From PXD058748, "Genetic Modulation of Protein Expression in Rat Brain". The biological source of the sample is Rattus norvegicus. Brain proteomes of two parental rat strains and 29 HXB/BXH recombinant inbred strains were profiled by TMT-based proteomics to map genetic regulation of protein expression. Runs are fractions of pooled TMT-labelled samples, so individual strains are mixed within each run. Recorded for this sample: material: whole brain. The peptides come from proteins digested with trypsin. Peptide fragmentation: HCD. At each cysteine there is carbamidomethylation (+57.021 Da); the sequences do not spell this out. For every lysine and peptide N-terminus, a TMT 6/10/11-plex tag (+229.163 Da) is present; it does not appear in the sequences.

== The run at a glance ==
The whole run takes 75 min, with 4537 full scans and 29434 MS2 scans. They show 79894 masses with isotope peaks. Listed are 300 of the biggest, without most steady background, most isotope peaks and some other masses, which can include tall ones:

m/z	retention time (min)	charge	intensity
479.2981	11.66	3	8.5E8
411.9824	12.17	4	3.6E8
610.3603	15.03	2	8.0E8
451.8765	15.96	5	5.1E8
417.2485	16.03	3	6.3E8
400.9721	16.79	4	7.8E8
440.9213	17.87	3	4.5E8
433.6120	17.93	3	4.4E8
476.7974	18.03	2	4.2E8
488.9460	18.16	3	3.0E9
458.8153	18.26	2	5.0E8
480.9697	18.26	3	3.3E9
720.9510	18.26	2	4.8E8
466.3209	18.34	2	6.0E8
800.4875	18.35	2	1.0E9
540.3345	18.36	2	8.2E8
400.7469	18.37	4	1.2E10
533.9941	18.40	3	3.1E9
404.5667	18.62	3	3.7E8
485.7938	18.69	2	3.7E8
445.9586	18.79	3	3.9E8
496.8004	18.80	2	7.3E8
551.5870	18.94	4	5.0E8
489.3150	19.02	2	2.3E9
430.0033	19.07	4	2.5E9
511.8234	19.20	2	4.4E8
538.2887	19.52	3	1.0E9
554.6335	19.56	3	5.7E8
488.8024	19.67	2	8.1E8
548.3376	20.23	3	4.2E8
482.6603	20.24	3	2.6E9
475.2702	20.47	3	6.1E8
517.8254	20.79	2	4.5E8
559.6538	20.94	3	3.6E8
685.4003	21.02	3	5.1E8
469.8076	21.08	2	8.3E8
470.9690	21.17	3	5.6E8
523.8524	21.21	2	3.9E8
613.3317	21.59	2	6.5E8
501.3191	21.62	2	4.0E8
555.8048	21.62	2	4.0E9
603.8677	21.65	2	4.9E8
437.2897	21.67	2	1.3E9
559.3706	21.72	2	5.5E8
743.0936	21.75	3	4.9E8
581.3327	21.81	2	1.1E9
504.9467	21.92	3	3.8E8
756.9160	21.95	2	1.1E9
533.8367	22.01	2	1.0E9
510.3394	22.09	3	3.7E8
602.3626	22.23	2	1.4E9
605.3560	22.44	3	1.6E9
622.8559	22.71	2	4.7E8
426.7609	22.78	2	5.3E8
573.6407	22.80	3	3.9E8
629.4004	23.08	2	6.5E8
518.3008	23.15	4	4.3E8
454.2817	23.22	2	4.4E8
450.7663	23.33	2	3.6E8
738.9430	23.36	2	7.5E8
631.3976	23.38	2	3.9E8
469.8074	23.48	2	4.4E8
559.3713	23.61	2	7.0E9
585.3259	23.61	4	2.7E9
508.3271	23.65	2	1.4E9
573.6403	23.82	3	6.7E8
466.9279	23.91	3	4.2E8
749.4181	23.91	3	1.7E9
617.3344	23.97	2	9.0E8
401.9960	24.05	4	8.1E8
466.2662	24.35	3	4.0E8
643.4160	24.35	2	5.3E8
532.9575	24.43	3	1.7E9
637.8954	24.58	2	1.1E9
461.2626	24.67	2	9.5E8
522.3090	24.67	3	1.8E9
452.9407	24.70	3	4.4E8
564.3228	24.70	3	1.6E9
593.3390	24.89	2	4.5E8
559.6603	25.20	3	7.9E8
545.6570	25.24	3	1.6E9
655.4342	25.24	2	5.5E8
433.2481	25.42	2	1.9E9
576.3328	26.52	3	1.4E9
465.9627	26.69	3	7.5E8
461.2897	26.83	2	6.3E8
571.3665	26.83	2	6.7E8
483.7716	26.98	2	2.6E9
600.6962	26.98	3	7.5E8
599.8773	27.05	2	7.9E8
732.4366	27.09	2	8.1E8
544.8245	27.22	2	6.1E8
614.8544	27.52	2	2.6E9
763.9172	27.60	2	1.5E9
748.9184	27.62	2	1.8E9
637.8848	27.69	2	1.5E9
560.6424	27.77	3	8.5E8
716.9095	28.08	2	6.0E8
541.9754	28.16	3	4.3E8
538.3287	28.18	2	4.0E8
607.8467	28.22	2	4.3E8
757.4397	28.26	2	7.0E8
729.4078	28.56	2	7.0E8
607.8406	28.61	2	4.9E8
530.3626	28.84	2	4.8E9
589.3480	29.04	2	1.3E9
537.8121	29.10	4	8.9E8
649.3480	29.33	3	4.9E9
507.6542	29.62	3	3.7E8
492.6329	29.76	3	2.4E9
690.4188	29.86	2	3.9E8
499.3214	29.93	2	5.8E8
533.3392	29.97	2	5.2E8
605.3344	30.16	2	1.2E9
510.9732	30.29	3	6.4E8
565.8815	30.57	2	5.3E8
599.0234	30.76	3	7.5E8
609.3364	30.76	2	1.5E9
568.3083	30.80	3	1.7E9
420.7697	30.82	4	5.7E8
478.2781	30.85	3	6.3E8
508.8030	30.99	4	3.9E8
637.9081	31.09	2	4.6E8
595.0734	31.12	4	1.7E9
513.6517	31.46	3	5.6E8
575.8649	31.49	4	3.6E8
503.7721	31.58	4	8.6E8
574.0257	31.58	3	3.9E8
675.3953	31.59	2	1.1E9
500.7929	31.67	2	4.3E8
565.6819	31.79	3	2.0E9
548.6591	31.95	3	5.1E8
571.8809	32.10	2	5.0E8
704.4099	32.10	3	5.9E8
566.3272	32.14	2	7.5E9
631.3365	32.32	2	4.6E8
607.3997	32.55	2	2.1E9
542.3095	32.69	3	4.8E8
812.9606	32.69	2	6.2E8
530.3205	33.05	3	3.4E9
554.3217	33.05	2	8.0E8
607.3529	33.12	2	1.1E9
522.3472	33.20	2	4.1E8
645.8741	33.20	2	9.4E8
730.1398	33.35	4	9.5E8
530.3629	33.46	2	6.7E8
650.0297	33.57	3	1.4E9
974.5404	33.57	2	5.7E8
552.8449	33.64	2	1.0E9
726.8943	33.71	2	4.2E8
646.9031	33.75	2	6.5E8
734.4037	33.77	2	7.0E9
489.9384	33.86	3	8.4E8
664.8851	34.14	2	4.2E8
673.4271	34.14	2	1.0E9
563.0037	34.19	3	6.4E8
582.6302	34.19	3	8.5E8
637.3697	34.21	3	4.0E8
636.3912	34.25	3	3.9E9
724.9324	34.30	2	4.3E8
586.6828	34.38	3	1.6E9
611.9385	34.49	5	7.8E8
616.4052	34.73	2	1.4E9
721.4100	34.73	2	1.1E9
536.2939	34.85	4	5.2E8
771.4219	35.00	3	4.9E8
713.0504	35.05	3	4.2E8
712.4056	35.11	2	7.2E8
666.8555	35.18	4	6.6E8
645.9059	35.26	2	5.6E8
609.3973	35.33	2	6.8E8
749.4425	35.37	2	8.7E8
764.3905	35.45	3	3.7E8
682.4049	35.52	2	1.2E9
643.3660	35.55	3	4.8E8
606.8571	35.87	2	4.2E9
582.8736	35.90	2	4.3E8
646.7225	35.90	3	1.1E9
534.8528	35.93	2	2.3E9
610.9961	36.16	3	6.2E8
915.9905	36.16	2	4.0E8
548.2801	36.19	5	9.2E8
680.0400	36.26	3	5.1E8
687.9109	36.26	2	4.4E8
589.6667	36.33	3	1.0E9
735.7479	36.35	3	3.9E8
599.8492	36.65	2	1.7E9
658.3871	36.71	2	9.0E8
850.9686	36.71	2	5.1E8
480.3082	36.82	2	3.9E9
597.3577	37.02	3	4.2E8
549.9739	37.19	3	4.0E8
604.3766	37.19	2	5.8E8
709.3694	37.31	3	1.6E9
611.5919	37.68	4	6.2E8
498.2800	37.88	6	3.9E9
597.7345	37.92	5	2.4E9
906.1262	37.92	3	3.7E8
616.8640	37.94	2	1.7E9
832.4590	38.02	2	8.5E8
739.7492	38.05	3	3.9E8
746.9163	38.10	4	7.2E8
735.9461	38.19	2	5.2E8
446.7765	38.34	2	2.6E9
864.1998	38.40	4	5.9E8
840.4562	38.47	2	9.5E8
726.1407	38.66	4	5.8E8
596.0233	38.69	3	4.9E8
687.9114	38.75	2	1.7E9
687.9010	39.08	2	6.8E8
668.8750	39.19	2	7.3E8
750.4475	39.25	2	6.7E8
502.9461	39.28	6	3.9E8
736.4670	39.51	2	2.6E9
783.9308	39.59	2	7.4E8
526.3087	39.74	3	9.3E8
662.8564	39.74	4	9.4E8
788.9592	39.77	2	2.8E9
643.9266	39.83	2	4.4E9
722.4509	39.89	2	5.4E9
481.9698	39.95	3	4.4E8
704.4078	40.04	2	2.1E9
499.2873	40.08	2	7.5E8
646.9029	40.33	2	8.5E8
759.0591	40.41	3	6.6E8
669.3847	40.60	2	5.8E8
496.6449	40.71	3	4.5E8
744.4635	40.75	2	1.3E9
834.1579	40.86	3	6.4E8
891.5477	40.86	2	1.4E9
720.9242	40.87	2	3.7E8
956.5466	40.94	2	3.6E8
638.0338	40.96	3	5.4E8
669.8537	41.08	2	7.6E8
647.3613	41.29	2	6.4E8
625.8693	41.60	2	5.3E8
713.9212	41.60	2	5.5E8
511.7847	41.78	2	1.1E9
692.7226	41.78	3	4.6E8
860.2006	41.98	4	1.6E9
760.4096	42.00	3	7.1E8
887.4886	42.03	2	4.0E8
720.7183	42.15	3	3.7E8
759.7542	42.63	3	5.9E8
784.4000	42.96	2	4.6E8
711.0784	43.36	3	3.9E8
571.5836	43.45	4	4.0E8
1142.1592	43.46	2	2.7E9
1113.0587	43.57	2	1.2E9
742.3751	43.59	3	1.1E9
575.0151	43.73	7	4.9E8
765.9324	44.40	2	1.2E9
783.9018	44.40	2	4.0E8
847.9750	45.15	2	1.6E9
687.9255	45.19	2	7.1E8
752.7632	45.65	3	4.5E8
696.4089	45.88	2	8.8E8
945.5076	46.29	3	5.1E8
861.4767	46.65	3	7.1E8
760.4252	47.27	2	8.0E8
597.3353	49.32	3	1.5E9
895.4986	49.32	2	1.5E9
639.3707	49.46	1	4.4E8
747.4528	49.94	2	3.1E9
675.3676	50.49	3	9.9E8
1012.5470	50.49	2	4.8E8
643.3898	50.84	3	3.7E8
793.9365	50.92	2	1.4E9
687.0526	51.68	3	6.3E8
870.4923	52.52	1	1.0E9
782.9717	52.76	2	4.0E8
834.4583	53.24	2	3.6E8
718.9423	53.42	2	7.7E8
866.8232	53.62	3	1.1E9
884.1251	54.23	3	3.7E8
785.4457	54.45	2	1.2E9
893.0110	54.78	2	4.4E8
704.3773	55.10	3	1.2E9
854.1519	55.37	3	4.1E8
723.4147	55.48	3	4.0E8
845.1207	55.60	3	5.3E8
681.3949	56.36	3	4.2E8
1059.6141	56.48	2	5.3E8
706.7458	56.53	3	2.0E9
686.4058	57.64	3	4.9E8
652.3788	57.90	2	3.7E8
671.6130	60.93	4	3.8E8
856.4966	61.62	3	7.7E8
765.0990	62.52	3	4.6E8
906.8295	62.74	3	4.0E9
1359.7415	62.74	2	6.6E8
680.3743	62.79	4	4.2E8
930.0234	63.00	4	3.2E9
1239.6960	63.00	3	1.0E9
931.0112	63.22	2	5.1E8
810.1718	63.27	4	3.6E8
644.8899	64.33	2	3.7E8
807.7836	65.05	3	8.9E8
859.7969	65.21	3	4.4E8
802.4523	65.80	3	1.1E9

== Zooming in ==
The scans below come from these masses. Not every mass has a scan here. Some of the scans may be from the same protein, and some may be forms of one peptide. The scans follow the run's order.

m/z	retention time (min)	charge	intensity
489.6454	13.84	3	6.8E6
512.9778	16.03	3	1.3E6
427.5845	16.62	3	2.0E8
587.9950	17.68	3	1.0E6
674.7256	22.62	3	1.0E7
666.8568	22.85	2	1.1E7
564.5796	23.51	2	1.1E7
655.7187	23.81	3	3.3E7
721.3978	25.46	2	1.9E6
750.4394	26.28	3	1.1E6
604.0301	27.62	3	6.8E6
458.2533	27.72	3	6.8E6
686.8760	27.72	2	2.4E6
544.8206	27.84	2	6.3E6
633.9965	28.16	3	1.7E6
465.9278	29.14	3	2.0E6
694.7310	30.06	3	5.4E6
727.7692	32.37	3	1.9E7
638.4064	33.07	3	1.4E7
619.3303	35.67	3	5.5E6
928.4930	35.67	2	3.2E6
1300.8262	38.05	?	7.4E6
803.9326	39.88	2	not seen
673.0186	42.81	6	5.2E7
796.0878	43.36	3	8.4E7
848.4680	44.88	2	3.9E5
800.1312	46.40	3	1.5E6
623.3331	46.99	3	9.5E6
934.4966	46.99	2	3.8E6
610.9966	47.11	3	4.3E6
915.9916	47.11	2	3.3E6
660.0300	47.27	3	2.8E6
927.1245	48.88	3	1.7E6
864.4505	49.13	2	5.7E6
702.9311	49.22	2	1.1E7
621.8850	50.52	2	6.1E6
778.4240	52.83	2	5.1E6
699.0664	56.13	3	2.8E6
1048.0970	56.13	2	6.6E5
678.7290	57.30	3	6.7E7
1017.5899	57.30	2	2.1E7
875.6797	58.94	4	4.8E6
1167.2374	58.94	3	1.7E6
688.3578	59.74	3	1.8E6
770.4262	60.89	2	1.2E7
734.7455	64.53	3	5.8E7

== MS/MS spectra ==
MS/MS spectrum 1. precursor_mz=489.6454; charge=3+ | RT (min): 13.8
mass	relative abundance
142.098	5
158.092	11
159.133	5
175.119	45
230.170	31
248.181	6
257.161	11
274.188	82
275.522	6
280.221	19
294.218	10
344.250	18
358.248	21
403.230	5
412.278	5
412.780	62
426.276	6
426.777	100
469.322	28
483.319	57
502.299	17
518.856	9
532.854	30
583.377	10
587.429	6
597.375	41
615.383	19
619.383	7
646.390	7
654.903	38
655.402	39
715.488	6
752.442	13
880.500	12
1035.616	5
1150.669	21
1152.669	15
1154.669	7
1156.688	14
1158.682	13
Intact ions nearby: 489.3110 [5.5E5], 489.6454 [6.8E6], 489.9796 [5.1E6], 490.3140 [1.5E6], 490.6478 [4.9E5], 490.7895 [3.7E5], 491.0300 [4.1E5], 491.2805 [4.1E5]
Matched peaks: 158.092 = y1-NH3, 175.119 = y1, 230.170 = tag ion, 257.161 = y2-NH3, 274.188 = y2, 294.218 = b1(2+), 358.248 = b2(2+), 403.230 = y3, 426.777 = b3(2+), 483.319 = b4(2+), 502.299 = y4, 532.854 = b5(2+), 587.429 = b1, 597.375 = b6(2+), 615.383 = y5, 715.488 = b2, 752.442 = y6, 880.500 = y7
Proposed peptide: KQHLVEVR (near certain, 99%)
Protein: Cytoplasmic dynein 1 heavy chain 1 (Dync1h1, P38650)

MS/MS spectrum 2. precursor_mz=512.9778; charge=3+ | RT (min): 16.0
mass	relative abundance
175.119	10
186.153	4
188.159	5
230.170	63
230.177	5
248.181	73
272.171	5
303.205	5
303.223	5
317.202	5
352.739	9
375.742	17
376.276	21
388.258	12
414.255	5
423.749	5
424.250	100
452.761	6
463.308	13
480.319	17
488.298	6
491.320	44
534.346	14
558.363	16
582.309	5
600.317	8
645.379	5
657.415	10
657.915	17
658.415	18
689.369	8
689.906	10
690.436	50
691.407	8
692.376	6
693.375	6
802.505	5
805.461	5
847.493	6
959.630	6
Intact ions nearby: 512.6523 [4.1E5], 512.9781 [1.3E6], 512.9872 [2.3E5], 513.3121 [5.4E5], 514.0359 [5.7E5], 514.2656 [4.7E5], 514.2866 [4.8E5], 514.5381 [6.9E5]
Matched peaks: 230.170 = tag ion, 317.202 = b1, 376.276 = y1, 463.308 = y2, 534.346 = y3
Proposed peptide: SEKEAASK (likely, 65%) / other (long shot, 35%)
Protein: YY1 associated factor 2 (Yaf2, D3ZII7), if the peptide is right

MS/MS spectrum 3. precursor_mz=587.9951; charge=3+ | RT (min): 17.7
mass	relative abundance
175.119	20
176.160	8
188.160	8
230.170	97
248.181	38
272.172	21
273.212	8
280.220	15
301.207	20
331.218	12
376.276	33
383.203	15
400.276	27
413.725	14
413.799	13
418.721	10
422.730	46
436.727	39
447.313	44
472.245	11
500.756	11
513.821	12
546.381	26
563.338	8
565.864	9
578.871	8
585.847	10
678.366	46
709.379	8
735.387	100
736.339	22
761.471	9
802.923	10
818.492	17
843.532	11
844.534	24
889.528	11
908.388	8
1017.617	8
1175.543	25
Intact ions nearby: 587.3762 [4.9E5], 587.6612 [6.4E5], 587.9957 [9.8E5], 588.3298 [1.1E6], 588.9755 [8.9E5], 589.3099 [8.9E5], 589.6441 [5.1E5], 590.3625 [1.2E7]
Matched peaks: 175.119 = y1, 230.170 = tag ion, 513.821 = b6(2+), 585.847 = b8(2+), 709.379 = b10(2+), 736.339 = y7, 908.388 = y9, 1175.543 = y12
Proposed peptide: KPGIGDSGCSAVR (very likely, 90%)
Protein: Immunity-related GTPase Q (Irgq, A0ABK0M2S5)

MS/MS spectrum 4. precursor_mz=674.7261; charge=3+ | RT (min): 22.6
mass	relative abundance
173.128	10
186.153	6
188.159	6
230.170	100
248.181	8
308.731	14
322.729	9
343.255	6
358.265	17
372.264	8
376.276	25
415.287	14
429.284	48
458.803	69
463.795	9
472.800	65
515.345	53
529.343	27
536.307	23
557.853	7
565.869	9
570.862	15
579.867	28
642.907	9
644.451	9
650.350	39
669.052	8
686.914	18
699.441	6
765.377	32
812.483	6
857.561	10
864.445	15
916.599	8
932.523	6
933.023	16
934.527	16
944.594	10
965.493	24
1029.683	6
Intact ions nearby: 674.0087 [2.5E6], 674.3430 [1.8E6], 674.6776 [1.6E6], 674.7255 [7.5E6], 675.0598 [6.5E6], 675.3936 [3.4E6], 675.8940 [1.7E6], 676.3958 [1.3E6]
Matched peaks: 230.170 = tag ion, 322.729 = b2(2+), 358.265 = y1-H2O, 372.264 = b3(2+), 376.276 = y1, 429.284 = b4(2+), 463.795 = b5-H2O(2+), 472.800 = b5(2+), 529.343 = b6(2+), 536.307 = y2, 570.862 = b7-H2O(2+), 579.867 = b7(2+), 644.451 = b2, 650.350 = y3, 669.052 = p-NH3(3+), 686.914 = b9(2+), 765.377 = y4, 857.561 = b4, 864.445 = y5, 916.599 = a5, 944.594 = b5, 965.493 = y6
Proposed peptide: GKVNSITVDNCK (near certain, 99%)
Protein: Adenylyl cyclase-associated protein 2 (Cap2, P52481)

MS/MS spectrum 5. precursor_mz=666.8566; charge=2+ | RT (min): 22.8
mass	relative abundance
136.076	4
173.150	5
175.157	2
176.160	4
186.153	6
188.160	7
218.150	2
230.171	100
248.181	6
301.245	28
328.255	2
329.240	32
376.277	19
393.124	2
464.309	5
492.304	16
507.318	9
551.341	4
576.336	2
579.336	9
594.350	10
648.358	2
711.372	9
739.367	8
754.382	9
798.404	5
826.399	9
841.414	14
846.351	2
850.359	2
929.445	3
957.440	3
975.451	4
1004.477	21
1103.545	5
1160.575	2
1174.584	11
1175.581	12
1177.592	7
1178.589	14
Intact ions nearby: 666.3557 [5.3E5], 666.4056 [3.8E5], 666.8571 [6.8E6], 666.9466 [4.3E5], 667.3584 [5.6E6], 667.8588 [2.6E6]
Matched peaks: 136.076 = imm. Y, 230.171 = tag ion, 301.245 = a1, 329.240 = b1, 376.277 = y1, 464.309 = a2, 492.304 = b2, 507.318 = y2, 551.341 = a3, 576.336 = y3-H2O, 579.336 = b3, 594.350 = y3, 711.372 = a4, 739.367 = b4, 754.382 = y4, 798.404 = a5, 826.399 = b5, 841.414 = y5, 929.445 = a6, 957.440 = b6, 1004.477 = y6
Proposed peptide: VYSCSMK (near certain, 99%)
Protein: Leucine-rich PPR motif-containing protein, mitochondrial (Lrpprc, Q5SGE0)

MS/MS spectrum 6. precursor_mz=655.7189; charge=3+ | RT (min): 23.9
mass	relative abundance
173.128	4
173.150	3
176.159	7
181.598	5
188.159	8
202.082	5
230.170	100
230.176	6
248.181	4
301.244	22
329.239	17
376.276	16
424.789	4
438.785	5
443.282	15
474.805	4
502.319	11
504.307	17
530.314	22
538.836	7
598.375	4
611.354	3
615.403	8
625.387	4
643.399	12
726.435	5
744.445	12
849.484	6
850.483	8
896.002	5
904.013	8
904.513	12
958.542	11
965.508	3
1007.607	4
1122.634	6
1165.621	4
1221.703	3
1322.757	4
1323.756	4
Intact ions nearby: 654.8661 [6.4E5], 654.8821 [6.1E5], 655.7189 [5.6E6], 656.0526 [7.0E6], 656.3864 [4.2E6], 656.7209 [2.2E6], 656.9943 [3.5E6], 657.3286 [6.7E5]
Matched peaks: 202.082 = int NS, 230.170 = tag ion, 301.244 = a1, 329.239 = b1, 376.276 = y1, 443.282 = b2, 502.319 = a3, 504.307 = y4(2+), 530.314 = b3, 611.354 = y6(2+), 615.403 = a4, 625.387 = b4-H2O, 643.399 = b4, 726.435 = b5-H2O, 744.445 = b5, 958.542 = b7, 1007.607 = y4, 1122.634 = y5, 1221.703 = y6, 1322.757 = y7, 1323.756 = y7+i
Proposed peptide: VNSITVDNCKK (near certain, 99%)
Protein: Adenylyl cyclase-associated protein 2 (Cap2, P52481)

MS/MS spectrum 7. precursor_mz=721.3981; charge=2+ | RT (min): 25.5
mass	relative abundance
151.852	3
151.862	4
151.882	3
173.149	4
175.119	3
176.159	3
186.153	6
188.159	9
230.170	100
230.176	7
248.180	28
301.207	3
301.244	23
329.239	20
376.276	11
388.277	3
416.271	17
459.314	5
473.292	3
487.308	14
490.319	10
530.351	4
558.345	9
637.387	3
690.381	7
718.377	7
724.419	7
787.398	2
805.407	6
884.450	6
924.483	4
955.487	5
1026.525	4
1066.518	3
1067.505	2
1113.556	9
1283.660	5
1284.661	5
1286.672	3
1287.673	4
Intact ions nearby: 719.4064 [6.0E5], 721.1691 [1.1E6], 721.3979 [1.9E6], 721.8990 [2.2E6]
Matched peaks: 230.170 = tag ion, 301.244 = a1, 329.239 = b1, 376.276 = y1, 388.277 = a2, 416.271 = b2, 459.314 = a3, 473.292 = y2-NH3, 487.308 = b3, 490.319 = y2, 530.351 = a4, 558.345 = b4, 637.387 = y3, 690.381 = a5, 718.377 = b5, 724.419 = y4, 787.398 = b6-H2O, 805.407 = b6, 884.450 = y5, 955.487 = y6, 1026.525 = y7, 1066.518 = b8, 1113.556 = y8
Proposed peptide: VSAACSFNK (near certain, 99%)
Protein: Vezatin (Vezt, Q5XI52)

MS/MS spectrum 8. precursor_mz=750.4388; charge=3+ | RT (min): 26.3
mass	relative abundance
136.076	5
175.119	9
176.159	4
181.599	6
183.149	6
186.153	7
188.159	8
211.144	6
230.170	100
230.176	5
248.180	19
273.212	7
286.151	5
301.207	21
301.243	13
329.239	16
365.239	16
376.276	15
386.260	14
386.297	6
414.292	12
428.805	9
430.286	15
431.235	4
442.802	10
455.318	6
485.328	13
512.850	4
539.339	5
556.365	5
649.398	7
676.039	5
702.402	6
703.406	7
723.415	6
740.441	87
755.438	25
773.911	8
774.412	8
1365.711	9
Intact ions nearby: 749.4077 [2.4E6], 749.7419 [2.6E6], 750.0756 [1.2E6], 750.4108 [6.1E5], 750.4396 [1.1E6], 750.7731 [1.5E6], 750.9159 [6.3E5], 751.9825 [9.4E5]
Matched peaks: 175.119 = y1, 230.170 = tag ion, 286.151 = y2-NH3, 301.243 = a1, 329.239 = b1, 430.286 = b2, 431.235 = y3, 442.802 = b4(2+), 556.365 = int TPK, 649.398 = b9(2+), 723.415 = y6-NH3, 740.441 = y6, 755.438 = b11(2+), 1365.711 = y13
Proposed peptide: VTPKPASTGPDPLVQQR (very likely, 90%)
Protein: Cyclin-dependent kinase 5 regulatory subunit 2 (Cdk5r2, F1M491)

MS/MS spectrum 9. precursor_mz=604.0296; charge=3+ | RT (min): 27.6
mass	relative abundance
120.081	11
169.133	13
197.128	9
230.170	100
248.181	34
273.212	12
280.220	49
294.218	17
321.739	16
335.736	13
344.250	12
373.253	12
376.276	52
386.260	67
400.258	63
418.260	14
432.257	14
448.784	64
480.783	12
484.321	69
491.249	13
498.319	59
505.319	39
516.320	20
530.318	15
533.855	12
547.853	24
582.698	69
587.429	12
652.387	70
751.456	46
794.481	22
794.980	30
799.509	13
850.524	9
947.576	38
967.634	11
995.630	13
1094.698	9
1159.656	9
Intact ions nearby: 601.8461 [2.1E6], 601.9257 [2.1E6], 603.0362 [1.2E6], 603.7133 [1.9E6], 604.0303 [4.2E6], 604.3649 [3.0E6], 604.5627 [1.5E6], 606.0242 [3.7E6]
Matched peaks: 120.081 = imm. F, 230.170 = tag ion, 294.218 = b1(2+), 376.276 = y1, 432.257 = b3(2+), 480.783 = b4(2+), 505.319 = y2, 530.318 = b5(2+), 582.698 = p-CH4SO(3+), 587.429 = b1, 652.387 = y3, 751.456 = y4, 799.509 = b3-CH4SO, 850.524 = y5, 947.576 = y6, 995.630 = b5-CH4SO, 1094.698 = b6-CH4SO, 1159.656 = y8-CH4SO
Proposed peptide: KM(+15.99)EPVVFEK (near certain, 99%)
Protein: Small ArfGAP2 (Smap2, A0A8J8XM71)

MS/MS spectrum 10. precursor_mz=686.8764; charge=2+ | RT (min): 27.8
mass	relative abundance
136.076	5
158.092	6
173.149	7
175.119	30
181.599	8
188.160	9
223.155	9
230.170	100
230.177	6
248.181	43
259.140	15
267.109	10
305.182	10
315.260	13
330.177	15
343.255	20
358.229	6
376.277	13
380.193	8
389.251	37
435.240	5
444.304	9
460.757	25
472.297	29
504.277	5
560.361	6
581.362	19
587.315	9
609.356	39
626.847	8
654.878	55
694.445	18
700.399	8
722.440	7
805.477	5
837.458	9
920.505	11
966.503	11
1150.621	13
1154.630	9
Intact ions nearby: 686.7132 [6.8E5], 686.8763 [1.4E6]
Matched peaks: 158.092 = y1-NH3, 175.119 = y1, 230.170 = tag ion, 259.140 = y2-NH3, 315.260 = a1, 343.255 = b1, 380.193 = int EHI, 389.251 = y3, 435.240 = b5(2+), 444.304 = a2, 472.297 = b2, 504.277 = y4, 581.362 = a3, 587.315 = y5-CH4SO, 609.356 = b3, 654.878 = p-CH4SO(2+), 694.445 = a4, 700.399 = y6-CH4SO, 722.440 = b4, 805.477 = b5-CH4SO, 837.458 = y7-CH4SO, 920.505 = b6-CH4SO, 966.503 = y8-CH4SO
Proposed peptide: LEHIM(+15.99)DLTR (near certain, 99%)
Protein: Cytoplasmic dynein 1 heavy chain 1 (Dync1h1, P38650)

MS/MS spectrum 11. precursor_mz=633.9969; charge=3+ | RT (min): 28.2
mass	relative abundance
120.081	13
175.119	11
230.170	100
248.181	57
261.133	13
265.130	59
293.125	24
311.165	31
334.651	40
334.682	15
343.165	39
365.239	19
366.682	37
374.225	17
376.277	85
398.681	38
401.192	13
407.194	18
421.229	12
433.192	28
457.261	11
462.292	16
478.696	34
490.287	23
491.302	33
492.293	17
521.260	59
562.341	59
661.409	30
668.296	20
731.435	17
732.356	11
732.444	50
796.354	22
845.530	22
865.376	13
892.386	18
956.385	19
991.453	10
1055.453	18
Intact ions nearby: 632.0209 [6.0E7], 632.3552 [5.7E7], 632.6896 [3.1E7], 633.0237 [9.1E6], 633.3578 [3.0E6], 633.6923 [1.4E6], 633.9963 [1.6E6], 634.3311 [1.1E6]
Matched peaks: 230.170 = tag ion, 374.225 = b2, 376.277 = y1, 457.261 = b3-CH4SO, 491.302 = y2, 521.260 = b3, 562.341 = y3, 661.409 = y4, 668.296 = b4, 732.356 = b5-CH4SO, 732.444 = y5, 796.354 = b5, 845.530 = y6, 892.386 = b6-CH4SO, 956.385 = b6, 991.453 = b7-CH4SO, 1055.453 = b7
Proposed peptide: SGM(+15.99)M(+15.99)QCVIAVADK (near certain, 99%)
Protein: Phosphatidylinositol 4-kinase alpha (Pi4ka, O08662)

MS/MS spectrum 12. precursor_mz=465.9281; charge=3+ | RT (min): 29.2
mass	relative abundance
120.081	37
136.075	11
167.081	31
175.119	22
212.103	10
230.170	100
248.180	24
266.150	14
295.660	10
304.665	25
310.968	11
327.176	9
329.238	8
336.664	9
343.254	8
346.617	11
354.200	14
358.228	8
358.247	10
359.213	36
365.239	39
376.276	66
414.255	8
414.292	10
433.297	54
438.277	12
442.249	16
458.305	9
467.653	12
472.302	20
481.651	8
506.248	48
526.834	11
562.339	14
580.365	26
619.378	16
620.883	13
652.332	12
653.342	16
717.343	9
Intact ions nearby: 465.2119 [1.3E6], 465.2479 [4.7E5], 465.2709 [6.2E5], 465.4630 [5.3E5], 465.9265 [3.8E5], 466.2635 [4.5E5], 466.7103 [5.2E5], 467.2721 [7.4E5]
Matched peaks: 120.081 = imm. F, 230.170 = tag ion, 359.213 = b1, 376.276 = y1, 433.297 = y2, 442.249 = b2-CH4SO, 506.248 = b2, 580.365 = y3, 653.342 = b4-CH4SO, 717.343 = b4
Proposed peptide: EM(+15.99)PNVFGK (near certain, 99%)
Protein: EH domain-containing protein 1 (Ehd1, Q641Z6)

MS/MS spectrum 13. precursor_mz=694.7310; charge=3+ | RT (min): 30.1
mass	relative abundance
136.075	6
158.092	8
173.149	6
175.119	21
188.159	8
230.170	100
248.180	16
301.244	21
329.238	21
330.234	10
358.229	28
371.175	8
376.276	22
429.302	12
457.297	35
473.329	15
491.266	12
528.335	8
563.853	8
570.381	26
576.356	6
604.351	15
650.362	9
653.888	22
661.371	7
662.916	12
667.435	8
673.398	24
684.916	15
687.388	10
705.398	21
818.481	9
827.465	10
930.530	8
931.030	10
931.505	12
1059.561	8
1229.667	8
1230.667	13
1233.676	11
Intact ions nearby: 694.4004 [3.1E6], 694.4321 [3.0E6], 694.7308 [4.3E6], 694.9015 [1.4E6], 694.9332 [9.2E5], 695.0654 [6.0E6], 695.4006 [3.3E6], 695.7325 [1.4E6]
Matched peaks: 136.075 = imm. Y, 158.092 = y1-NH3, 175.119 = y1, 230.170 = tag ion, 330.234 = a1, 358.229 = b1, 429.302 = a2, 457.297 = b2, 528.335 = b3, 650.362 = y5, 673.398 = p-CH4SO(3+)
Proposed peptide: QVAGTM(+15.99)KLELAQYR (very likely, 90%)
Protein: ATP synthase F(1) complex subunit alpha, mitochondrial (Atp5f1a, P15999)

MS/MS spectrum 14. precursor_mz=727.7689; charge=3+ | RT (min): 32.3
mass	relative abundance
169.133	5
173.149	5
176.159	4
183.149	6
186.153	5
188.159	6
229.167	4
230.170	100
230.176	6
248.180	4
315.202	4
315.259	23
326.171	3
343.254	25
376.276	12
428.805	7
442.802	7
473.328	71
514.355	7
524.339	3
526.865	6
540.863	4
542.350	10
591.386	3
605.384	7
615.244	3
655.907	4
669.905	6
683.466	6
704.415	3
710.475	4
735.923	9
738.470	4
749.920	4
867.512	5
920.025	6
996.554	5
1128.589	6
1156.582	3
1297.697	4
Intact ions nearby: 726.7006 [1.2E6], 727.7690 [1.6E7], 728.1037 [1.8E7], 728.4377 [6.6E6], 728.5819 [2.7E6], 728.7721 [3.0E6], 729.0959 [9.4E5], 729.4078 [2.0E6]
Matched peaks: 230.170 = tag ion, 315.259 = a1, 326.171 = int PVE, 343.254 = b1, 376.276 = y1, 442.802 = b4(2+), 473.328 = y2, 524.339 = int PSK-H2O, 540.863 = b6(2+), 542.350 = int PSK, 605.384 = b7(2+), 615.244 = int PVEEC, 669.905 = b8(2+), 683.466 = y4, 738.470 = int PSKPV, 749.920 = b9(2+), 867.512 = int PSKPVE, 920.025 = y12(2+), 1297.697 = y9
Proposed peptide: LPSKPVEECPIPK (near certain, 99%)
Protein: SMCR8-C9orf72 complex subunit (Smcr8, D3ZJR6)

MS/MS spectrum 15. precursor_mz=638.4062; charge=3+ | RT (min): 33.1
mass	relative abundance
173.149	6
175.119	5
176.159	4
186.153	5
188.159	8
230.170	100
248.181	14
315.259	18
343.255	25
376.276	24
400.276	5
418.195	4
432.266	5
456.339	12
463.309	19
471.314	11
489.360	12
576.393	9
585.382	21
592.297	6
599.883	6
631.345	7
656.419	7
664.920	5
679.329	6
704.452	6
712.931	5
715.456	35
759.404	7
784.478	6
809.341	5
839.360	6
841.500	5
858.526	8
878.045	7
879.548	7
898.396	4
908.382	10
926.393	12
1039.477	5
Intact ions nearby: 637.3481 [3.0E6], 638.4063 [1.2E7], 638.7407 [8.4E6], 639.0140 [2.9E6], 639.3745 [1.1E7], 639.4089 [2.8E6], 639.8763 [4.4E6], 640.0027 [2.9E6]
Matched peaks: 230.170 = tag ion, 315.259 = a1, 343.255 = b1, 376.276 = y1, 456.339 = b2, 489.360 = y2, 585.382 = b3, 599.883 = b7(2+), 656.419 = b4, 664.920 = y8(2+), 712.931 = b9(2+), 715.456 = y4, 784.478 = b5, 841.500 = b6
Proposed peptide: LLEAQGKPELK (near certain, 99%)
Protein: p53 and DNA damage-regulated protein 1 (Pdrg1, Q642A0)

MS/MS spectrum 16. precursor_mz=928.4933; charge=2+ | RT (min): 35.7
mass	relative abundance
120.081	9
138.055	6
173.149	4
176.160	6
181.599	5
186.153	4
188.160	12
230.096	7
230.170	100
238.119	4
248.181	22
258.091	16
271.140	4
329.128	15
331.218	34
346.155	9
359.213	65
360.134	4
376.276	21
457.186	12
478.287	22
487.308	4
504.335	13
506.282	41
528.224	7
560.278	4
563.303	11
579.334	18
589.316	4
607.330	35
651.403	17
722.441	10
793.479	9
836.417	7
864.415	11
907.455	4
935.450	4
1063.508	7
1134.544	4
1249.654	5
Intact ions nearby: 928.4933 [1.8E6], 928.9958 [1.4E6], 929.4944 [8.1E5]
Matched peaks: 120.081 = imm. F, 230.096 = int PC-CO, 230.170 = tag ion, 258.091 = int PC, 271.140 = int AQA, 329.128 = int PCA, 331.218 = a1, 359.213 = b1, 360.134 = int CAQ, 376.276 = y1, 457.186 = int PCAQ, 478.287 = a2, 487.308 = y2-NH3, 504.335 = y2, 506.282 = b2, 528.224 = int PCAQA, 579.334 = a3, 589.316 = b3-H2O, 607.330 = b3, 651.403 = y3, 722.441 = y4, 793.479 = y5, 836.417 = a5, 864.415 = b5, 907.455 = a6, 935.450 = b6, 1063.508 = b7, 1134.544 = b8, 1249.654 = y9
Proposed peptide: EFTPCAQAAFQK (near certain, 99%)
Protein: Hemoglobin subunit beta-2 (P11517) (or a close relative)

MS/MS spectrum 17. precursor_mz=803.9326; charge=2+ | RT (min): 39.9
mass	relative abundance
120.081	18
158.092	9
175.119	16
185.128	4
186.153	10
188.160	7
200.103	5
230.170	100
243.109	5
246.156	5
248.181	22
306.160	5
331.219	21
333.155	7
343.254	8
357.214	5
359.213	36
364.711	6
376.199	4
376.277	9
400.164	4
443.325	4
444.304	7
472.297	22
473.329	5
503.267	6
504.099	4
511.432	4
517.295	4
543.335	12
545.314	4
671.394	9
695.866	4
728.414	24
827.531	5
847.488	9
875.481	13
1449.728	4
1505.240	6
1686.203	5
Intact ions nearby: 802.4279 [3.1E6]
Matched peaks: 120.081 = imm. F, 158.092 = y1-NH3, 175.119 = y1, 185.128 = int LA, 200.103 = int AQ, 230.170 = tag ion, 243.109 = int NQ, 306.160 = y2, 331.219 = a1, 333.155 = int QGF, 359.213 = b1, 444.304 = a2, 472.297 = b2, 543.335 = b3, 671.394 = b4, 728.414 = b5, 847.488 = a6, 875.481 = b6
Proposed peptide: ELAQGFLANQMR (near certain, 99%)
Protein: RB1-inducible coiled-coil protein 1 (Rb1cc1, D3ZHK4)

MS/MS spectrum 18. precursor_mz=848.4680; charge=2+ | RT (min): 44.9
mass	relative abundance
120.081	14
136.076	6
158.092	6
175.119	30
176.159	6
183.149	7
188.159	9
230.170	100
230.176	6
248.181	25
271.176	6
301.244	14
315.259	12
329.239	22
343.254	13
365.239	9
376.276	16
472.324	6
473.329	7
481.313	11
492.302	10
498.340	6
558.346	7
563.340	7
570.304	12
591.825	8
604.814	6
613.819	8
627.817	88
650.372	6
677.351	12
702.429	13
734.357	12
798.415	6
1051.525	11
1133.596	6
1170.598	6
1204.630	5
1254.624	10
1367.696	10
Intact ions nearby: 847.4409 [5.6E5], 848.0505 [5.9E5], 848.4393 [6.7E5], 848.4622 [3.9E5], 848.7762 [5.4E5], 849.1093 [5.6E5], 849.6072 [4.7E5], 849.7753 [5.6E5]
Matched peaks: 120.081 = imm. F, 136.076 = imm. Y, 158.092 = y1-NH3, 175.119 = y1, 230.170 = tag ion, 271.176 = y2-NH3, 301.244 = a1, 329.239 = b1, 481.313 = y4-NH3, 492.302 = b2, 498.340 = y4, 563.340 = b3, 650.372 = b4, 702.429 = y6, 1051.525 = b9, 1133.596 = y11, 1204.630 = y12, 1367.696 = y13
Proposed peptide: VYASGGTEGFPLLR (near certain, 99%)
Protein: Farnesyl diphosphate synthase (Rusc1, A0A8I5Y687)

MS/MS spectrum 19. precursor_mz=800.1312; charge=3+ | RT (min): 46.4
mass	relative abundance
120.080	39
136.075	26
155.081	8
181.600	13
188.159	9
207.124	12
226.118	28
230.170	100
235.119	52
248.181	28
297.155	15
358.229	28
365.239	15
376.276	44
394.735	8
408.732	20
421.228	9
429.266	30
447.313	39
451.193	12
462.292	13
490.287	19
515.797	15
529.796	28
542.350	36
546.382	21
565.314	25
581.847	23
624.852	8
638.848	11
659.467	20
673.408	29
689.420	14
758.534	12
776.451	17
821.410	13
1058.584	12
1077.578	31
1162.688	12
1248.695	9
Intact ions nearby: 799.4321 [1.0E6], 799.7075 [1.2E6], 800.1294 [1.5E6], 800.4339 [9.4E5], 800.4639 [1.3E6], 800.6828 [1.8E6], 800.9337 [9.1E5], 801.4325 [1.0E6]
Matched peaks: 120.080 = imm. F, 230.170 = tag ion, 358.229 = b1, 376.276 = y1, 429.266 = b2, 447.313 = y2, 451.193 = int PHSE, 542.350 = b3, 546.382 = y3, 659.467 = y4, 689.420 = b4, 758.534 = y5, 776.451 = b5, 1077.578 = b8
Proposed peptide: QAIFSVSDPHSEIVLVAK (near certain, 99%)
Protein: Dedicator of cytokinesis 10 (Dock10, A0ABK0KZN9)

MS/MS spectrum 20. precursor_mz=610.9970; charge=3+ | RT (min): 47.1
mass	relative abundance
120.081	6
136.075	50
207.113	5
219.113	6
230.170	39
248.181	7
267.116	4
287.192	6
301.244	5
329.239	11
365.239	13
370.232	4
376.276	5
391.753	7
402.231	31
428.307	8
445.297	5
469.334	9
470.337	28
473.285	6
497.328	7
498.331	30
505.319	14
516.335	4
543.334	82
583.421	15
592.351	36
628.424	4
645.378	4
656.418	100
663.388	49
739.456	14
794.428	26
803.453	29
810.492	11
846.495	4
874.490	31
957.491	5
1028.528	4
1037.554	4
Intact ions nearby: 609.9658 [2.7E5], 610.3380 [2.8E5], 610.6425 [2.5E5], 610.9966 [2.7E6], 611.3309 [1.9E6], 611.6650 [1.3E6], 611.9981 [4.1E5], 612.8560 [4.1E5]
Matched peaks: 136.075 = imm. Y, 230.170 = tag ion, 301.244 = a1, 329.239 = b1, 428.307 = b2, 445.297 = int SK, 505.319 = y2, 516.335 = int ASK, 543.334 = b3, 592.351 = y3, 628.424 = a4, 645.378 = y4-H2O, 656.418 = b4, 663.388 = y4, 739.456 = b5-CH4SO, 794.428 = y5, 803.453 = b5, 810.492 = b6-CH4SO, 846.495 = a6, 874.490 = b6, 957.491 = y6, 1028.528 = y7, 1037.554 = b7
Proposed peptide: VVDLM(+15.99)AYMASKE (near certain, 99%)
Protein: Glyceraldehyde-3-phosphate dehydrogenase (Gapdh, P04797)

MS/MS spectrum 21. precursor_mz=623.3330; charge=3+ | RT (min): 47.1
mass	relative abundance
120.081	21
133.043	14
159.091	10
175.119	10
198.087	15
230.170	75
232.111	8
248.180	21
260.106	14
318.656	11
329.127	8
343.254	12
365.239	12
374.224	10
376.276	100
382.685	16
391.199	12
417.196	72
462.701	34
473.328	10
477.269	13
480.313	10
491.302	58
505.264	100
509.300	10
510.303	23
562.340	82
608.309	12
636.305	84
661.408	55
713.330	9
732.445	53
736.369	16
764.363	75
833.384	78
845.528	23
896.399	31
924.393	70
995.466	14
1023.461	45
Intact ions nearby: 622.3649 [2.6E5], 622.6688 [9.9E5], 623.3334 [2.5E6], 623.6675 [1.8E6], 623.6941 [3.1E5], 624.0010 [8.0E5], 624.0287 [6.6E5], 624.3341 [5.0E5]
Compared with scan 11, this peptide measures about 31.99 Da lighter. Shared peaks include scan 11's b2, y1, y2, y3, y4, y5 and y6. Shifted by that mass: that scan's b4 to 636.305, b5 to 764.363, b6 to 924.393, b7 to 1023.461.
Matched peaks: 133.043 = imm. C(cam), 230.170 = tag ion, 232.111 = int MQ-CO, 260.106 = int MQ, 374.224 = b2, 376.276 = y1, 477.269 = a3, 491.302 = y2, 505.264 = b3, 562.340 = y3, 608.309 = a4, 636.305 = b4, 661.408 = y4, 732.445 = y5, 736.369 = a5, 764.363 = b5, 845.528 = y6, 896.399 = a6, 924.393 = b6, 995.466 = a7, 1023.461 = b7
Proposed peptide: SGMMQCVIAVADK (near certain, 99%)
Protein: Phosphatidylinositol 4-kinase alpha (Pi4ka, O08662)

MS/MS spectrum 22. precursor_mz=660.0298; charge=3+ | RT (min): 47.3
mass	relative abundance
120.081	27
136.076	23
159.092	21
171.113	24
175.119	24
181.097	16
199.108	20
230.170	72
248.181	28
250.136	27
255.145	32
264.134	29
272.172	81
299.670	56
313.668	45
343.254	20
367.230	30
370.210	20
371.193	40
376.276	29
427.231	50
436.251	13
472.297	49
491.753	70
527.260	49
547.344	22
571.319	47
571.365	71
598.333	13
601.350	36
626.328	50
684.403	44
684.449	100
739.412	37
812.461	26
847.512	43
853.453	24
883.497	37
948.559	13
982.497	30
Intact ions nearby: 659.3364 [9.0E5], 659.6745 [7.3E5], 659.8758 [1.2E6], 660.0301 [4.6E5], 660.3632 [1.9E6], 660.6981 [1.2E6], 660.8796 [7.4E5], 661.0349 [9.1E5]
Matched peaks: 171.113 = int LG, 175.119 = y1, 230.170 = tag ion, 255.145 = y2-NH3, 264.134 = b2(2+), 272.172 = y2, 313.668 = b3(2+), 367.230 = b1, 370.210 = b4(2+), 427.231 = b5(2+), 491.753 = b6(2+), 527.260 = b2, 571.319 = y5, 598.333 = a3, 626.328 = b3, 684.403 = y6, 739.412 = b4, 812.461 = y7, 853.453 = b5, 883.497 = y8, 982.497 = b6
Proposed peptide: HCVLNELAQLGLEPR (near certain, 99%)
Protein: Torsin-2A (Tor2a, Q6AYR4)

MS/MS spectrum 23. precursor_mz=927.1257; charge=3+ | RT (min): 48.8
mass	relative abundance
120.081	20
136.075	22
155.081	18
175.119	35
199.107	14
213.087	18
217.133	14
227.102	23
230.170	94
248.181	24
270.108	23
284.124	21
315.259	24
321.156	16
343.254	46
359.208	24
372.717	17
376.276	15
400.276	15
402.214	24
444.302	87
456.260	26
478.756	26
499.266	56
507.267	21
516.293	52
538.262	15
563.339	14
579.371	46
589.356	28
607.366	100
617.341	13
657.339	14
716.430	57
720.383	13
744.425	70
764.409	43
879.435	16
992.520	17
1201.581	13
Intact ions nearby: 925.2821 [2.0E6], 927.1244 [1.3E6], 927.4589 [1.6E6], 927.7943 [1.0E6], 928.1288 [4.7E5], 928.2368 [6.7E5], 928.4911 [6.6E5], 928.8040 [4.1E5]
Matched peaks: 120.081 = imm. F, 136.075 = imm. Y, 155.081 = int GP, 175.119 = y1, 199.107 = int TP, 213.087 = int PD, 227.102 = int PE, 230.170 = tag ion, 270.108 = int PDG, 284.124 = int GPE, 315.259 = a1, 343.254 = b1, 372.717 = b4(2+), 402.214 = y3-NH3, 444.302 = b2, 478.756 = b6(2+), 499.266 = y4-NH3, 507.267 = b7(2+), 516.293 = y4, 579.371 = a3, 589.356 = b3-H2O, 607.366 = b3, 617.341 = y5, 716.430 = a4, 744.425 = b4, 764.409 = y6, 879.435 = y7, 992.520 = y8
Proposed peptide: ITYHPDGPEGQAYEIDFTPPFR (near certain, 99%)
Protein: Lysine--tRNA ligase (Kars1, Q5XIM7)

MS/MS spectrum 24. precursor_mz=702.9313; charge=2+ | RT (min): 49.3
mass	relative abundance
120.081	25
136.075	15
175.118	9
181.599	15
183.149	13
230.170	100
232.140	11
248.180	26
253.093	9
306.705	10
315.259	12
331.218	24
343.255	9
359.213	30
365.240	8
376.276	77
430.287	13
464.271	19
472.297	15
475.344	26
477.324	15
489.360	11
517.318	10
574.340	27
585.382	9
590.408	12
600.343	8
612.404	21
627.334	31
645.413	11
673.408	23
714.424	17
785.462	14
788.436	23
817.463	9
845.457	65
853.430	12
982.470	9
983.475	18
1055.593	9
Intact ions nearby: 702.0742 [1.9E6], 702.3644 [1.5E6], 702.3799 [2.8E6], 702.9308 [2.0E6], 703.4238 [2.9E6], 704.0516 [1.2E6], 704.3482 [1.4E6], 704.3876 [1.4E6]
Matched peaks: 230.170 = tag ion, 331.218 = a1, 359.213 = b1, 376.276 = y1, 472.297 = b2, 489.360 = y2, 585.382 = b3, 714.424 = b4, 785.462 = b5
Proposed peptide: EIIEAMLK (near certain, 99%)
Protein: Lysosome membrane protein 2 (Scarb2, P27615)

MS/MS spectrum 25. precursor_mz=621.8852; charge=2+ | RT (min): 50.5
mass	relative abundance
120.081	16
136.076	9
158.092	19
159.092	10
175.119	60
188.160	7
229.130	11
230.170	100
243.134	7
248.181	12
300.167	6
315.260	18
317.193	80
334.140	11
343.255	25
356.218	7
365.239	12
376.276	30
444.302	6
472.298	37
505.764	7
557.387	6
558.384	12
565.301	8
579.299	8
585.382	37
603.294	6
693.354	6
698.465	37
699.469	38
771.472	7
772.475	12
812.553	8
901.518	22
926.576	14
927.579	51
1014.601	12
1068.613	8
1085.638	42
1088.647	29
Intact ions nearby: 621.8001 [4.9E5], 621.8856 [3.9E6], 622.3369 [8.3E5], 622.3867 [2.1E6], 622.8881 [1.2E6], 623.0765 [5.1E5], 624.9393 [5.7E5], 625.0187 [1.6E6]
Matched peaks: 158.092 = y1-NH3, 175.119 = y1, 229.130 = y2-NH3, 230.170 = tag ion, 243.134 = int EL, 300.167 = y3-NH3, 315.260 = a1, 317.193 = y3, 343.255 = b1, 356.218 = int ELL, 444.302 = a2, 472.298 = b2, 557.387 = a3, 585.382 = b3, 698.465 = b4, 771.472 = y7, 926.576 = b6
Proposed peptide: IELLIDAAR (near certain, 99%)
Protein: Interferon regulatory factor 2 binding protein 1 (Irf2bp1, D4AAZ8)

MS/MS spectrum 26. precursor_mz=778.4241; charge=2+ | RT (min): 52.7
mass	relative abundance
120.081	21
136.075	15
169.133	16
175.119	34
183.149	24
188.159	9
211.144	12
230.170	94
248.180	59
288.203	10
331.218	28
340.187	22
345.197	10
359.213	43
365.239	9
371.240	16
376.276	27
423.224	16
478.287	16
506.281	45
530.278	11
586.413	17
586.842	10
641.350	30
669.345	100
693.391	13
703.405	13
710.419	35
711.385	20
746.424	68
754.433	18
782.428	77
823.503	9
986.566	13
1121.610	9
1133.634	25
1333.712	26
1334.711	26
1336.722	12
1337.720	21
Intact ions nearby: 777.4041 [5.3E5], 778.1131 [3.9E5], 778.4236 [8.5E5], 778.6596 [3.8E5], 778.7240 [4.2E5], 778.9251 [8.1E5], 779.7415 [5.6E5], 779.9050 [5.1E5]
Matched peaks: 120.081 = imm. F, 136.075 = imm. Y, 175.119 = y1, 230.170 = tag ion, 288.203 = y2, 331.218 = a1, 340.187 = int PLE, 359.213 = b1, 371.240 = y3-CH4SO, 478.287 = a2, 506.281 = b2, 641.350 = a3, 669.345 = b3, 710.419 = y6-CH4SO, 746.424 = p-CH4SO(2+), 754.433 = a4, 782.428 = b4, 823.503 = y7-CH4SO, 986.566 = y8-CH4SO, 1121.610 = b7, 1133.634 = y9-CH4SO
Proposed peptide: EFYIPLEM(+15.99)LR (near certain, 99%)
Protein: Phosphatidylinositol 4-kinase alpha (Pi4ka, O08662)

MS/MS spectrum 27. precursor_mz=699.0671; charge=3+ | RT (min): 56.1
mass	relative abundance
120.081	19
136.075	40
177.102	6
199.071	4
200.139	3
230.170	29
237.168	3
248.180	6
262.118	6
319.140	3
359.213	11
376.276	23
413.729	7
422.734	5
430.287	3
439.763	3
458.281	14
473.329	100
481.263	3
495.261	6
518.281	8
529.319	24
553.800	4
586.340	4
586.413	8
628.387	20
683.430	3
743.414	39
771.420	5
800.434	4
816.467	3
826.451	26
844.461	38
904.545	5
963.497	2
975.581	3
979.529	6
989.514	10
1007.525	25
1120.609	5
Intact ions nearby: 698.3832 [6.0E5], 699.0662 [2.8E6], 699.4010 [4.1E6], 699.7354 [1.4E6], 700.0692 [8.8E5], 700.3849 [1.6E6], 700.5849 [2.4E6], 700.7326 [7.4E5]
Matched peaks: 120.081 = imm. F, 136.075 = imm. Y, 230.170 = tag ion, 237.168 = y2(2+), 262.118 = int FN, 319.140 = int GFN, 359.213 = b1, 376.276 = y1, 430.287 = a2, 458.281 = b2, 473.329 = y2, 529.319 = b3, 586.413 = y3, 628.387 = b4, 683.430 = y4-NH3, 743.414 = b5, 816.467 = a6, 826.451 = b6-H2O, 844.461 = b6, 904.545 = y6, 975.581 = y7, 979.529 = a7, 989.514 = b7-H2O, 1007.525 = b7, 1120.609 = b8
Proposed peptide: EVAVDTYLAGFNLPK (near certain, 99%)
Protein: Cytochrome P450 2J3 (Cyp2j3, P51590)

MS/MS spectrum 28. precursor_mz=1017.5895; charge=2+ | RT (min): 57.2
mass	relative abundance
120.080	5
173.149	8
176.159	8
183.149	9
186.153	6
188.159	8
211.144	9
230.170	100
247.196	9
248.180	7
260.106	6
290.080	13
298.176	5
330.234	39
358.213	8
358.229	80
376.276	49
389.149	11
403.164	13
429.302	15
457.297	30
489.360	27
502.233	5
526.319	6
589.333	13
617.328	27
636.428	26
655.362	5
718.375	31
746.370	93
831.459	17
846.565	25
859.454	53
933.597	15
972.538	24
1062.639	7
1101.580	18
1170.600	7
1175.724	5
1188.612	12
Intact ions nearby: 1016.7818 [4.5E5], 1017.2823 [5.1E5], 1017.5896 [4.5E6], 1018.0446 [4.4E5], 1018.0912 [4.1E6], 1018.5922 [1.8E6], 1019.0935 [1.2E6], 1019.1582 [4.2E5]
Matched peaks: 120.080 = imm. F, 183.149 = int PL-CO, 211.144 = int PL, 230.170 = tag ion, 260.106 = int VC, 290.080 = int CE, 298.176 = int SPL, 330.234 = a1, 358.213 = int PLF, 358.229 = b1, 376.276 = y1, 389.149 = int VCE, 403.164 = int CEI, 429.302 = a2, 457.297 = b2, 489.360 = y2, 502.233 = int VCEI, 589.333 = a3, 617.328 = b3, 636.428 = y3, 718.375 = a4, 746.370 = b4, 831.459 = a5, 846.565 = y5, 859.454 = b5, 933.597 = y6, 972.538 = b6, 1062.639 = y7, 1101.580 = b7, 1170.600 = b8-H2O, 1175.724 = y8, 1188.612 = b8
Proposed peptide: QVCEIIESPLFLK (near certain, 99%)
Protein: COP9 signalosome complex subunit 6 (Cops6, A0ABK0L7E1)

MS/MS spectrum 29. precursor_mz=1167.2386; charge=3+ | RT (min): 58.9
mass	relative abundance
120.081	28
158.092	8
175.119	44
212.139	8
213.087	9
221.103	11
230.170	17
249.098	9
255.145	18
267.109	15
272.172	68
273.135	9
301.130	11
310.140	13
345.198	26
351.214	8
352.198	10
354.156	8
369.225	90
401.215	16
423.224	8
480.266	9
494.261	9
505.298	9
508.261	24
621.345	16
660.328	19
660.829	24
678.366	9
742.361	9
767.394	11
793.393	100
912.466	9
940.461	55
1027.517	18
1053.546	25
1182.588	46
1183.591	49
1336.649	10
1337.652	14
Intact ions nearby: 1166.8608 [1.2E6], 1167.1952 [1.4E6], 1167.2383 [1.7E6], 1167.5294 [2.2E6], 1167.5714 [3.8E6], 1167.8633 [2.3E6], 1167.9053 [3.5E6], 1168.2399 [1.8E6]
Matched peaks: 120.081 = imm. F, 158.092 = y1-NH3, 175.119 = y1, 213.087 = int PD, 230.170 = tag ion, 249.098 = int EH-H2O, 255.145 = y2-NH3, 267.109 = int EH, 272.172 = y2, 273.135 = int HY-CO, 301.130 = int HY, 310.140 = int PPD, 345.198 = b1, 401.215 = y3, 423.224 = int PPDL, 480.266 = a2, 494.261 = int PPDLA, 508.261 = b2, 621.345 = b3, 660.328 = b9(2+), 660.829 = b9(2+)+i, 678.366 = b4, 793.393 = b5, 912.466 = a6, 940.461 = b6, 1027.517 = y9, 1053.546 = b7, 1182.588 = b8, 1183.591 = b8+i, 1336.649 = y12, 1337.652 = y12+i
Proposed peptide: DYLGDFIEHYAQLGPSQPPDLAQAQDEPR (near certain, 99%)
Protein: Purine rich element binding protein A (Pura, A0A8I5YBE8)

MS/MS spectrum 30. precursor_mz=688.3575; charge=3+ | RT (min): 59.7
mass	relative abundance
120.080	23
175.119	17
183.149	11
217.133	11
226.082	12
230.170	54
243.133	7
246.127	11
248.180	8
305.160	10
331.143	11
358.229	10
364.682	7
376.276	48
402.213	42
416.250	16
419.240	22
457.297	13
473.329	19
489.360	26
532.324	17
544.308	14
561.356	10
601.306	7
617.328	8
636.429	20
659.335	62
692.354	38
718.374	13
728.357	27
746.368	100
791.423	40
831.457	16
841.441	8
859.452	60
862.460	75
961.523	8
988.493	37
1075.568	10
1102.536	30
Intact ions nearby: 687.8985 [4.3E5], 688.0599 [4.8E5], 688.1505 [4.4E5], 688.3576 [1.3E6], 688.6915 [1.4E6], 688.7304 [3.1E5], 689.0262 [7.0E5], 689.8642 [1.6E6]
Matched peaks: 120.080 = imm. F, 175.119 = y1, 230.170 = tag ion, 243.133 = int LE, 305.160 = y2-NH3, 331.143 = int AVC, 402.213 = y3-NH3, 416.250 = b1, 419.240 = y3, 532.324 = y4, 544.308 = b2, 659.335 = b3, 692.354 = y5, 718.374 = a4, 728.357 = b4-H2O, 746.368 = b4, 791.423 = y6, 831.457 = a5, 841.441 = b5-H2O, 859.452 = b5, 862.460 = y7, 961.523 = y8, 988.493 = b6, 1075.568 = y9, 1102.536 = b7
Proposed peptide: WQDSLENVAVCLPFR (near certain, 99%)
Protein: Protein ZNF365 (Znf365, Q5PQS2)

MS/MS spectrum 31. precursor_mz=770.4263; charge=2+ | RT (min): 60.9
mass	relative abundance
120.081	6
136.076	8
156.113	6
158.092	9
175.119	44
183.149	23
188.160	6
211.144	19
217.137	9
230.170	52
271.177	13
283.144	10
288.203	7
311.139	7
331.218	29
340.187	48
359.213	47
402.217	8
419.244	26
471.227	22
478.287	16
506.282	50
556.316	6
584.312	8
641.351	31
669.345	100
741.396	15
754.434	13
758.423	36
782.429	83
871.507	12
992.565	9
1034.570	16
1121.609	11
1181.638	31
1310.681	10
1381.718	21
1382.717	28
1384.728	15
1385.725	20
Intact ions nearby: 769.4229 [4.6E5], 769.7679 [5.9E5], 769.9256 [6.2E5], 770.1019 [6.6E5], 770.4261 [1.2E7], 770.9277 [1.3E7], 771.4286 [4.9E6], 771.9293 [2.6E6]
Relative to scan 26, this peptide measures about 16.00 Da lighter. Shared peaks include that scan's b1, b2, b3, b4, b7, y1 and y2.
Matched peaks: 120.081 = imm. F, 136.076 = imm. Y, 158.092 = y1-NH3, 175.119 = y1, 183.149 = int IP-CO, 211.144 = int IP, 230.170 = tag ion, 271.177 = y2-NH3, 283.144 = int FY-CO, 288.203 = y2, 311.139 = int FY, 331.218 = a1, 340.187 = int PLE, 359.213 = b1, 402.217 = y3-NH3, 419.244 = y3, 471.227 = int PLEM, 478.287 = a2, 506.282 = b2, 584.312 = int PLEML, 641.351 = a3, 669.345 = b3, 741.396 = y6-NH3, 754.434 = a4, 758.423 = y6, 782.429 = b4, 871.507 = y7, 992.565 = b6, 1034.570 = y8, 1121.609 = b7, 1181.638 = y9
Proposed peptide: EFYIPLEMLR (near certain, 99%)
Protein: Phosphatidylinositol 4-kinase alpha (Pi4ka, O08662)

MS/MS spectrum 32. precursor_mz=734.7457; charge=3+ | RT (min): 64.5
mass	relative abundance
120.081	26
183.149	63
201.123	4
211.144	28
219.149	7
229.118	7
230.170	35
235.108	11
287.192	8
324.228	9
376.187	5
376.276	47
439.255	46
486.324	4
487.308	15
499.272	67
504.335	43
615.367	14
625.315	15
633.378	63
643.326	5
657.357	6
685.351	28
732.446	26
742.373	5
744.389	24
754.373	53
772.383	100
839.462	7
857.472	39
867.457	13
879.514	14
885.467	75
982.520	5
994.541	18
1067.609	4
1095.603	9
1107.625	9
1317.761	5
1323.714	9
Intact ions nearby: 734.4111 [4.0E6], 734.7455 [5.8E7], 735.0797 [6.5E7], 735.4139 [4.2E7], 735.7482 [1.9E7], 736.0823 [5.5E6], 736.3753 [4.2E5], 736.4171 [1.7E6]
Matched peaks: 120.081 = imm. F, 183.149 = int IP-CO, 201.123 = int SI, 211.144 = int IP, 229.118 = int LD, 230.170 = tag ion, 287.192 = b1, 324.228 = int IPI, 376.187 = int LDF, 376.276 = y1, 439.255 = int PILD, 486.324 = y2-H2O, 487.308 = y2-NH3, 499.272 = b3, 504.335 = y2, 615.367 = y3-H2O, 633.378 = y3, 657.357 = a4, 685.351 = b4, 732.446 = y4, 744.389 = a5, 754.373 = b5-H2O, 772.383 = b5, 857.472 = a6, 867.457 = b6-H2O, 879.514 = y5, 885.467 = b6, 982.520 = b7, 994.541 = y6, 1067.609 = a8, 1095.603 = b8, 1107.625 = y7, 1317.761 = y9, 1323.714 = b10
Proposed peptide: GPDWSIPILDFVEQK (near certain, 99%)
Protein: Cilia- and flagella-associated protein 36 (Cfap36, Q4V8E4)

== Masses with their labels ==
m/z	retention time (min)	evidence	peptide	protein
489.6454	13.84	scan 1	KQHLVEVR	Dync1h1
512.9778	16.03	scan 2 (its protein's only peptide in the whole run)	SEKEAASK (uncertain)	Yaf2, if the peptide is right (rests on one peptide)
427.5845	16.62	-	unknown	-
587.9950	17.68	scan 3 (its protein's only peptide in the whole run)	KPGIGDSGCSAVR	Irgq (rests on one peptide)
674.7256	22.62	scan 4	GKVNSITVDNCK	Cap2
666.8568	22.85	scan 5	VYSCSMK	Lrpprc
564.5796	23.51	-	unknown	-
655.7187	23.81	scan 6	VNSITVDNCKK	Cap2
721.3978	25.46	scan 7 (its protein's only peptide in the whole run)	VSAACSFNK	Vezt (rests on one peptide)
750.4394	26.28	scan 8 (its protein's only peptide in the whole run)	VTPKPASTGPDPLVQQR	Cdk5r2 (rests on one peptide)
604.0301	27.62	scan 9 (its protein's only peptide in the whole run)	KM(+15.99)EPVVFEK	Smap2 (rests on one peptide)
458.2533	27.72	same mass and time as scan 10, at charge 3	LEHIM(+15.99)DLTR	Dync1h1
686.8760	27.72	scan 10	LEHIM(+15.99)DLTR	Dync1h1
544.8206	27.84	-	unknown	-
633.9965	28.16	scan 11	SGM(+15.99)M(+15.99)QCVIAVADK	Pi4ka
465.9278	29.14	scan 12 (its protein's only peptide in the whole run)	EM(+15.99)PNVFGK	Ehd1 (rests on one peptide)
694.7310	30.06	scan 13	QVAGTM(+15.99)KLELAQYR	Atp5f1a
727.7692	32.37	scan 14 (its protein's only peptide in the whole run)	LPSKPVEECPIPK	Smcr8 (rests on one peptide)
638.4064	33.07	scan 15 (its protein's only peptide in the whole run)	LLEAQGKPELK	Pdrg1 (rests on one peptide)
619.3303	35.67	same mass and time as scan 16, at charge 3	EFTPCAQAAFQK	Hemoglobin subunit beta-2 (P11517) (or a close relative)
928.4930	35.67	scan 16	EFTPCAQAAFQK	Hemoglobin subunit beta-2 (P11517) (or a close relative)
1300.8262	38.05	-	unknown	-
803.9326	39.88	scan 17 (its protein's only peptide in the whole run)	ELAQGFLANQMR	Rb1cc1 (rests on one peptide)
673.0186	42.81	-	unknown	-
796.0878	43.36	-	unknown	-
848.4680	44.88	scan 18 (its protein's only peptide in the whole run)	VYASGGTEGFPLLR	Rusc1 (rests on one peptide)
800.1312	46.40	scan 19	QAIFSVSDPHSEIVLVAK	Dock10
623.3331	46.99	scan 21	SGMMQCVIAVADK	Pi4ka
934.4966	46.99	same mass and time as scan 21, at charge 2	SGMMQCVIAVADK	Pi4ka
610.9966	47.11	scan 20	VVDLM(+15.99)AYMASKE	Gapdh
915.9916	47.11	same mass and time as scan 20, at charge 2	VVDLM(+15.99)AYMASKE	Gapdh
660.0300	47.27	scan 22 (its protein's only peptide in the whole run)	HCVLNELAQLGLEPR	Tor2a (rests on one peptide)
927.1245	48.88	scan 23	ITYHPDGPEGQAYEIDFTPPFR	Kars1
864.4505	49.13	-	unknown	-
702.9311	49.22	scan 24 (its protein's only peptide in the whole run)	EIIEAMLK	Scarb2 (rests on one peptide)
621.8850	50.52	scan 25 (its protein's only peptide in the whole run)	IELLIDAAR	Irf2bp1 (rests on one peptide)
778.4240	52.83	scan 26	EFYIPLEM(+15.99)LR	Pi4ka
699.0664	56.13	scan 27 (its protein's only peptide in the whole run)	EVAVDTYLAGFNLPK	Cyp2j3 (rests on one peptide)
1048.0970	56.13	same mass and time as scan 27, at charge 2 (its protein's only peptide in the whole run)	EVAVDTYLAGFNLPK	Cyp2j3 (rests on one peptide)
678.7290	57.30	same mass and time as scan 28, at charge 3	QVCEIIESPLFLK	Cops6
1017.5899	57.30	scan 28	QVCEIIESPLFLK	Cops6
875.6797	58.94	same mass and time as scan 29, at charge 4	DYLGDFIEHYAQLGPSQPPDLAQAQDEPR	Pura
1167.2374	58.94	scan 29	DYLGDFIEHYAQLGPSQPPDLAQAQDEPR	Pura
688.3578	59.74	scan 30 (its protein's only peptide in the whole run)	WQDSLENVAVCLPFR	Znf365 (rests on one peptide)
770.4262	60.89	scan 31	EFYIPLEMLR	Pi4ka
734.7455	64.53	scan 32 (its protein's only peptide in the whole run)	GPDWSIPILDFVEQK	Cfap36 (rests on one peptide)

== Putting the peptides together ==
- Scans 1 and 10: 2 peptides of Cytoplasmic dynein 1 heavy chain 1 (Dync1h1, P38650). These scans cover residues 2441-2449 and 3299-3306 of its 4644 residues.
- Scans 4 and 6: 2 peptides of Adenylyl cyclase-associated protein 2 (Cap2, P52481). These scans cover residues 368-380 of its 477 residues.
- Scans 11, 21, 26 and 31: 2 peptides of Phosphatidylinositol 4-kinase alpha (Pi4ka, O08662). These scans cover residues 315-324 and 924-936 of its 2096 residues.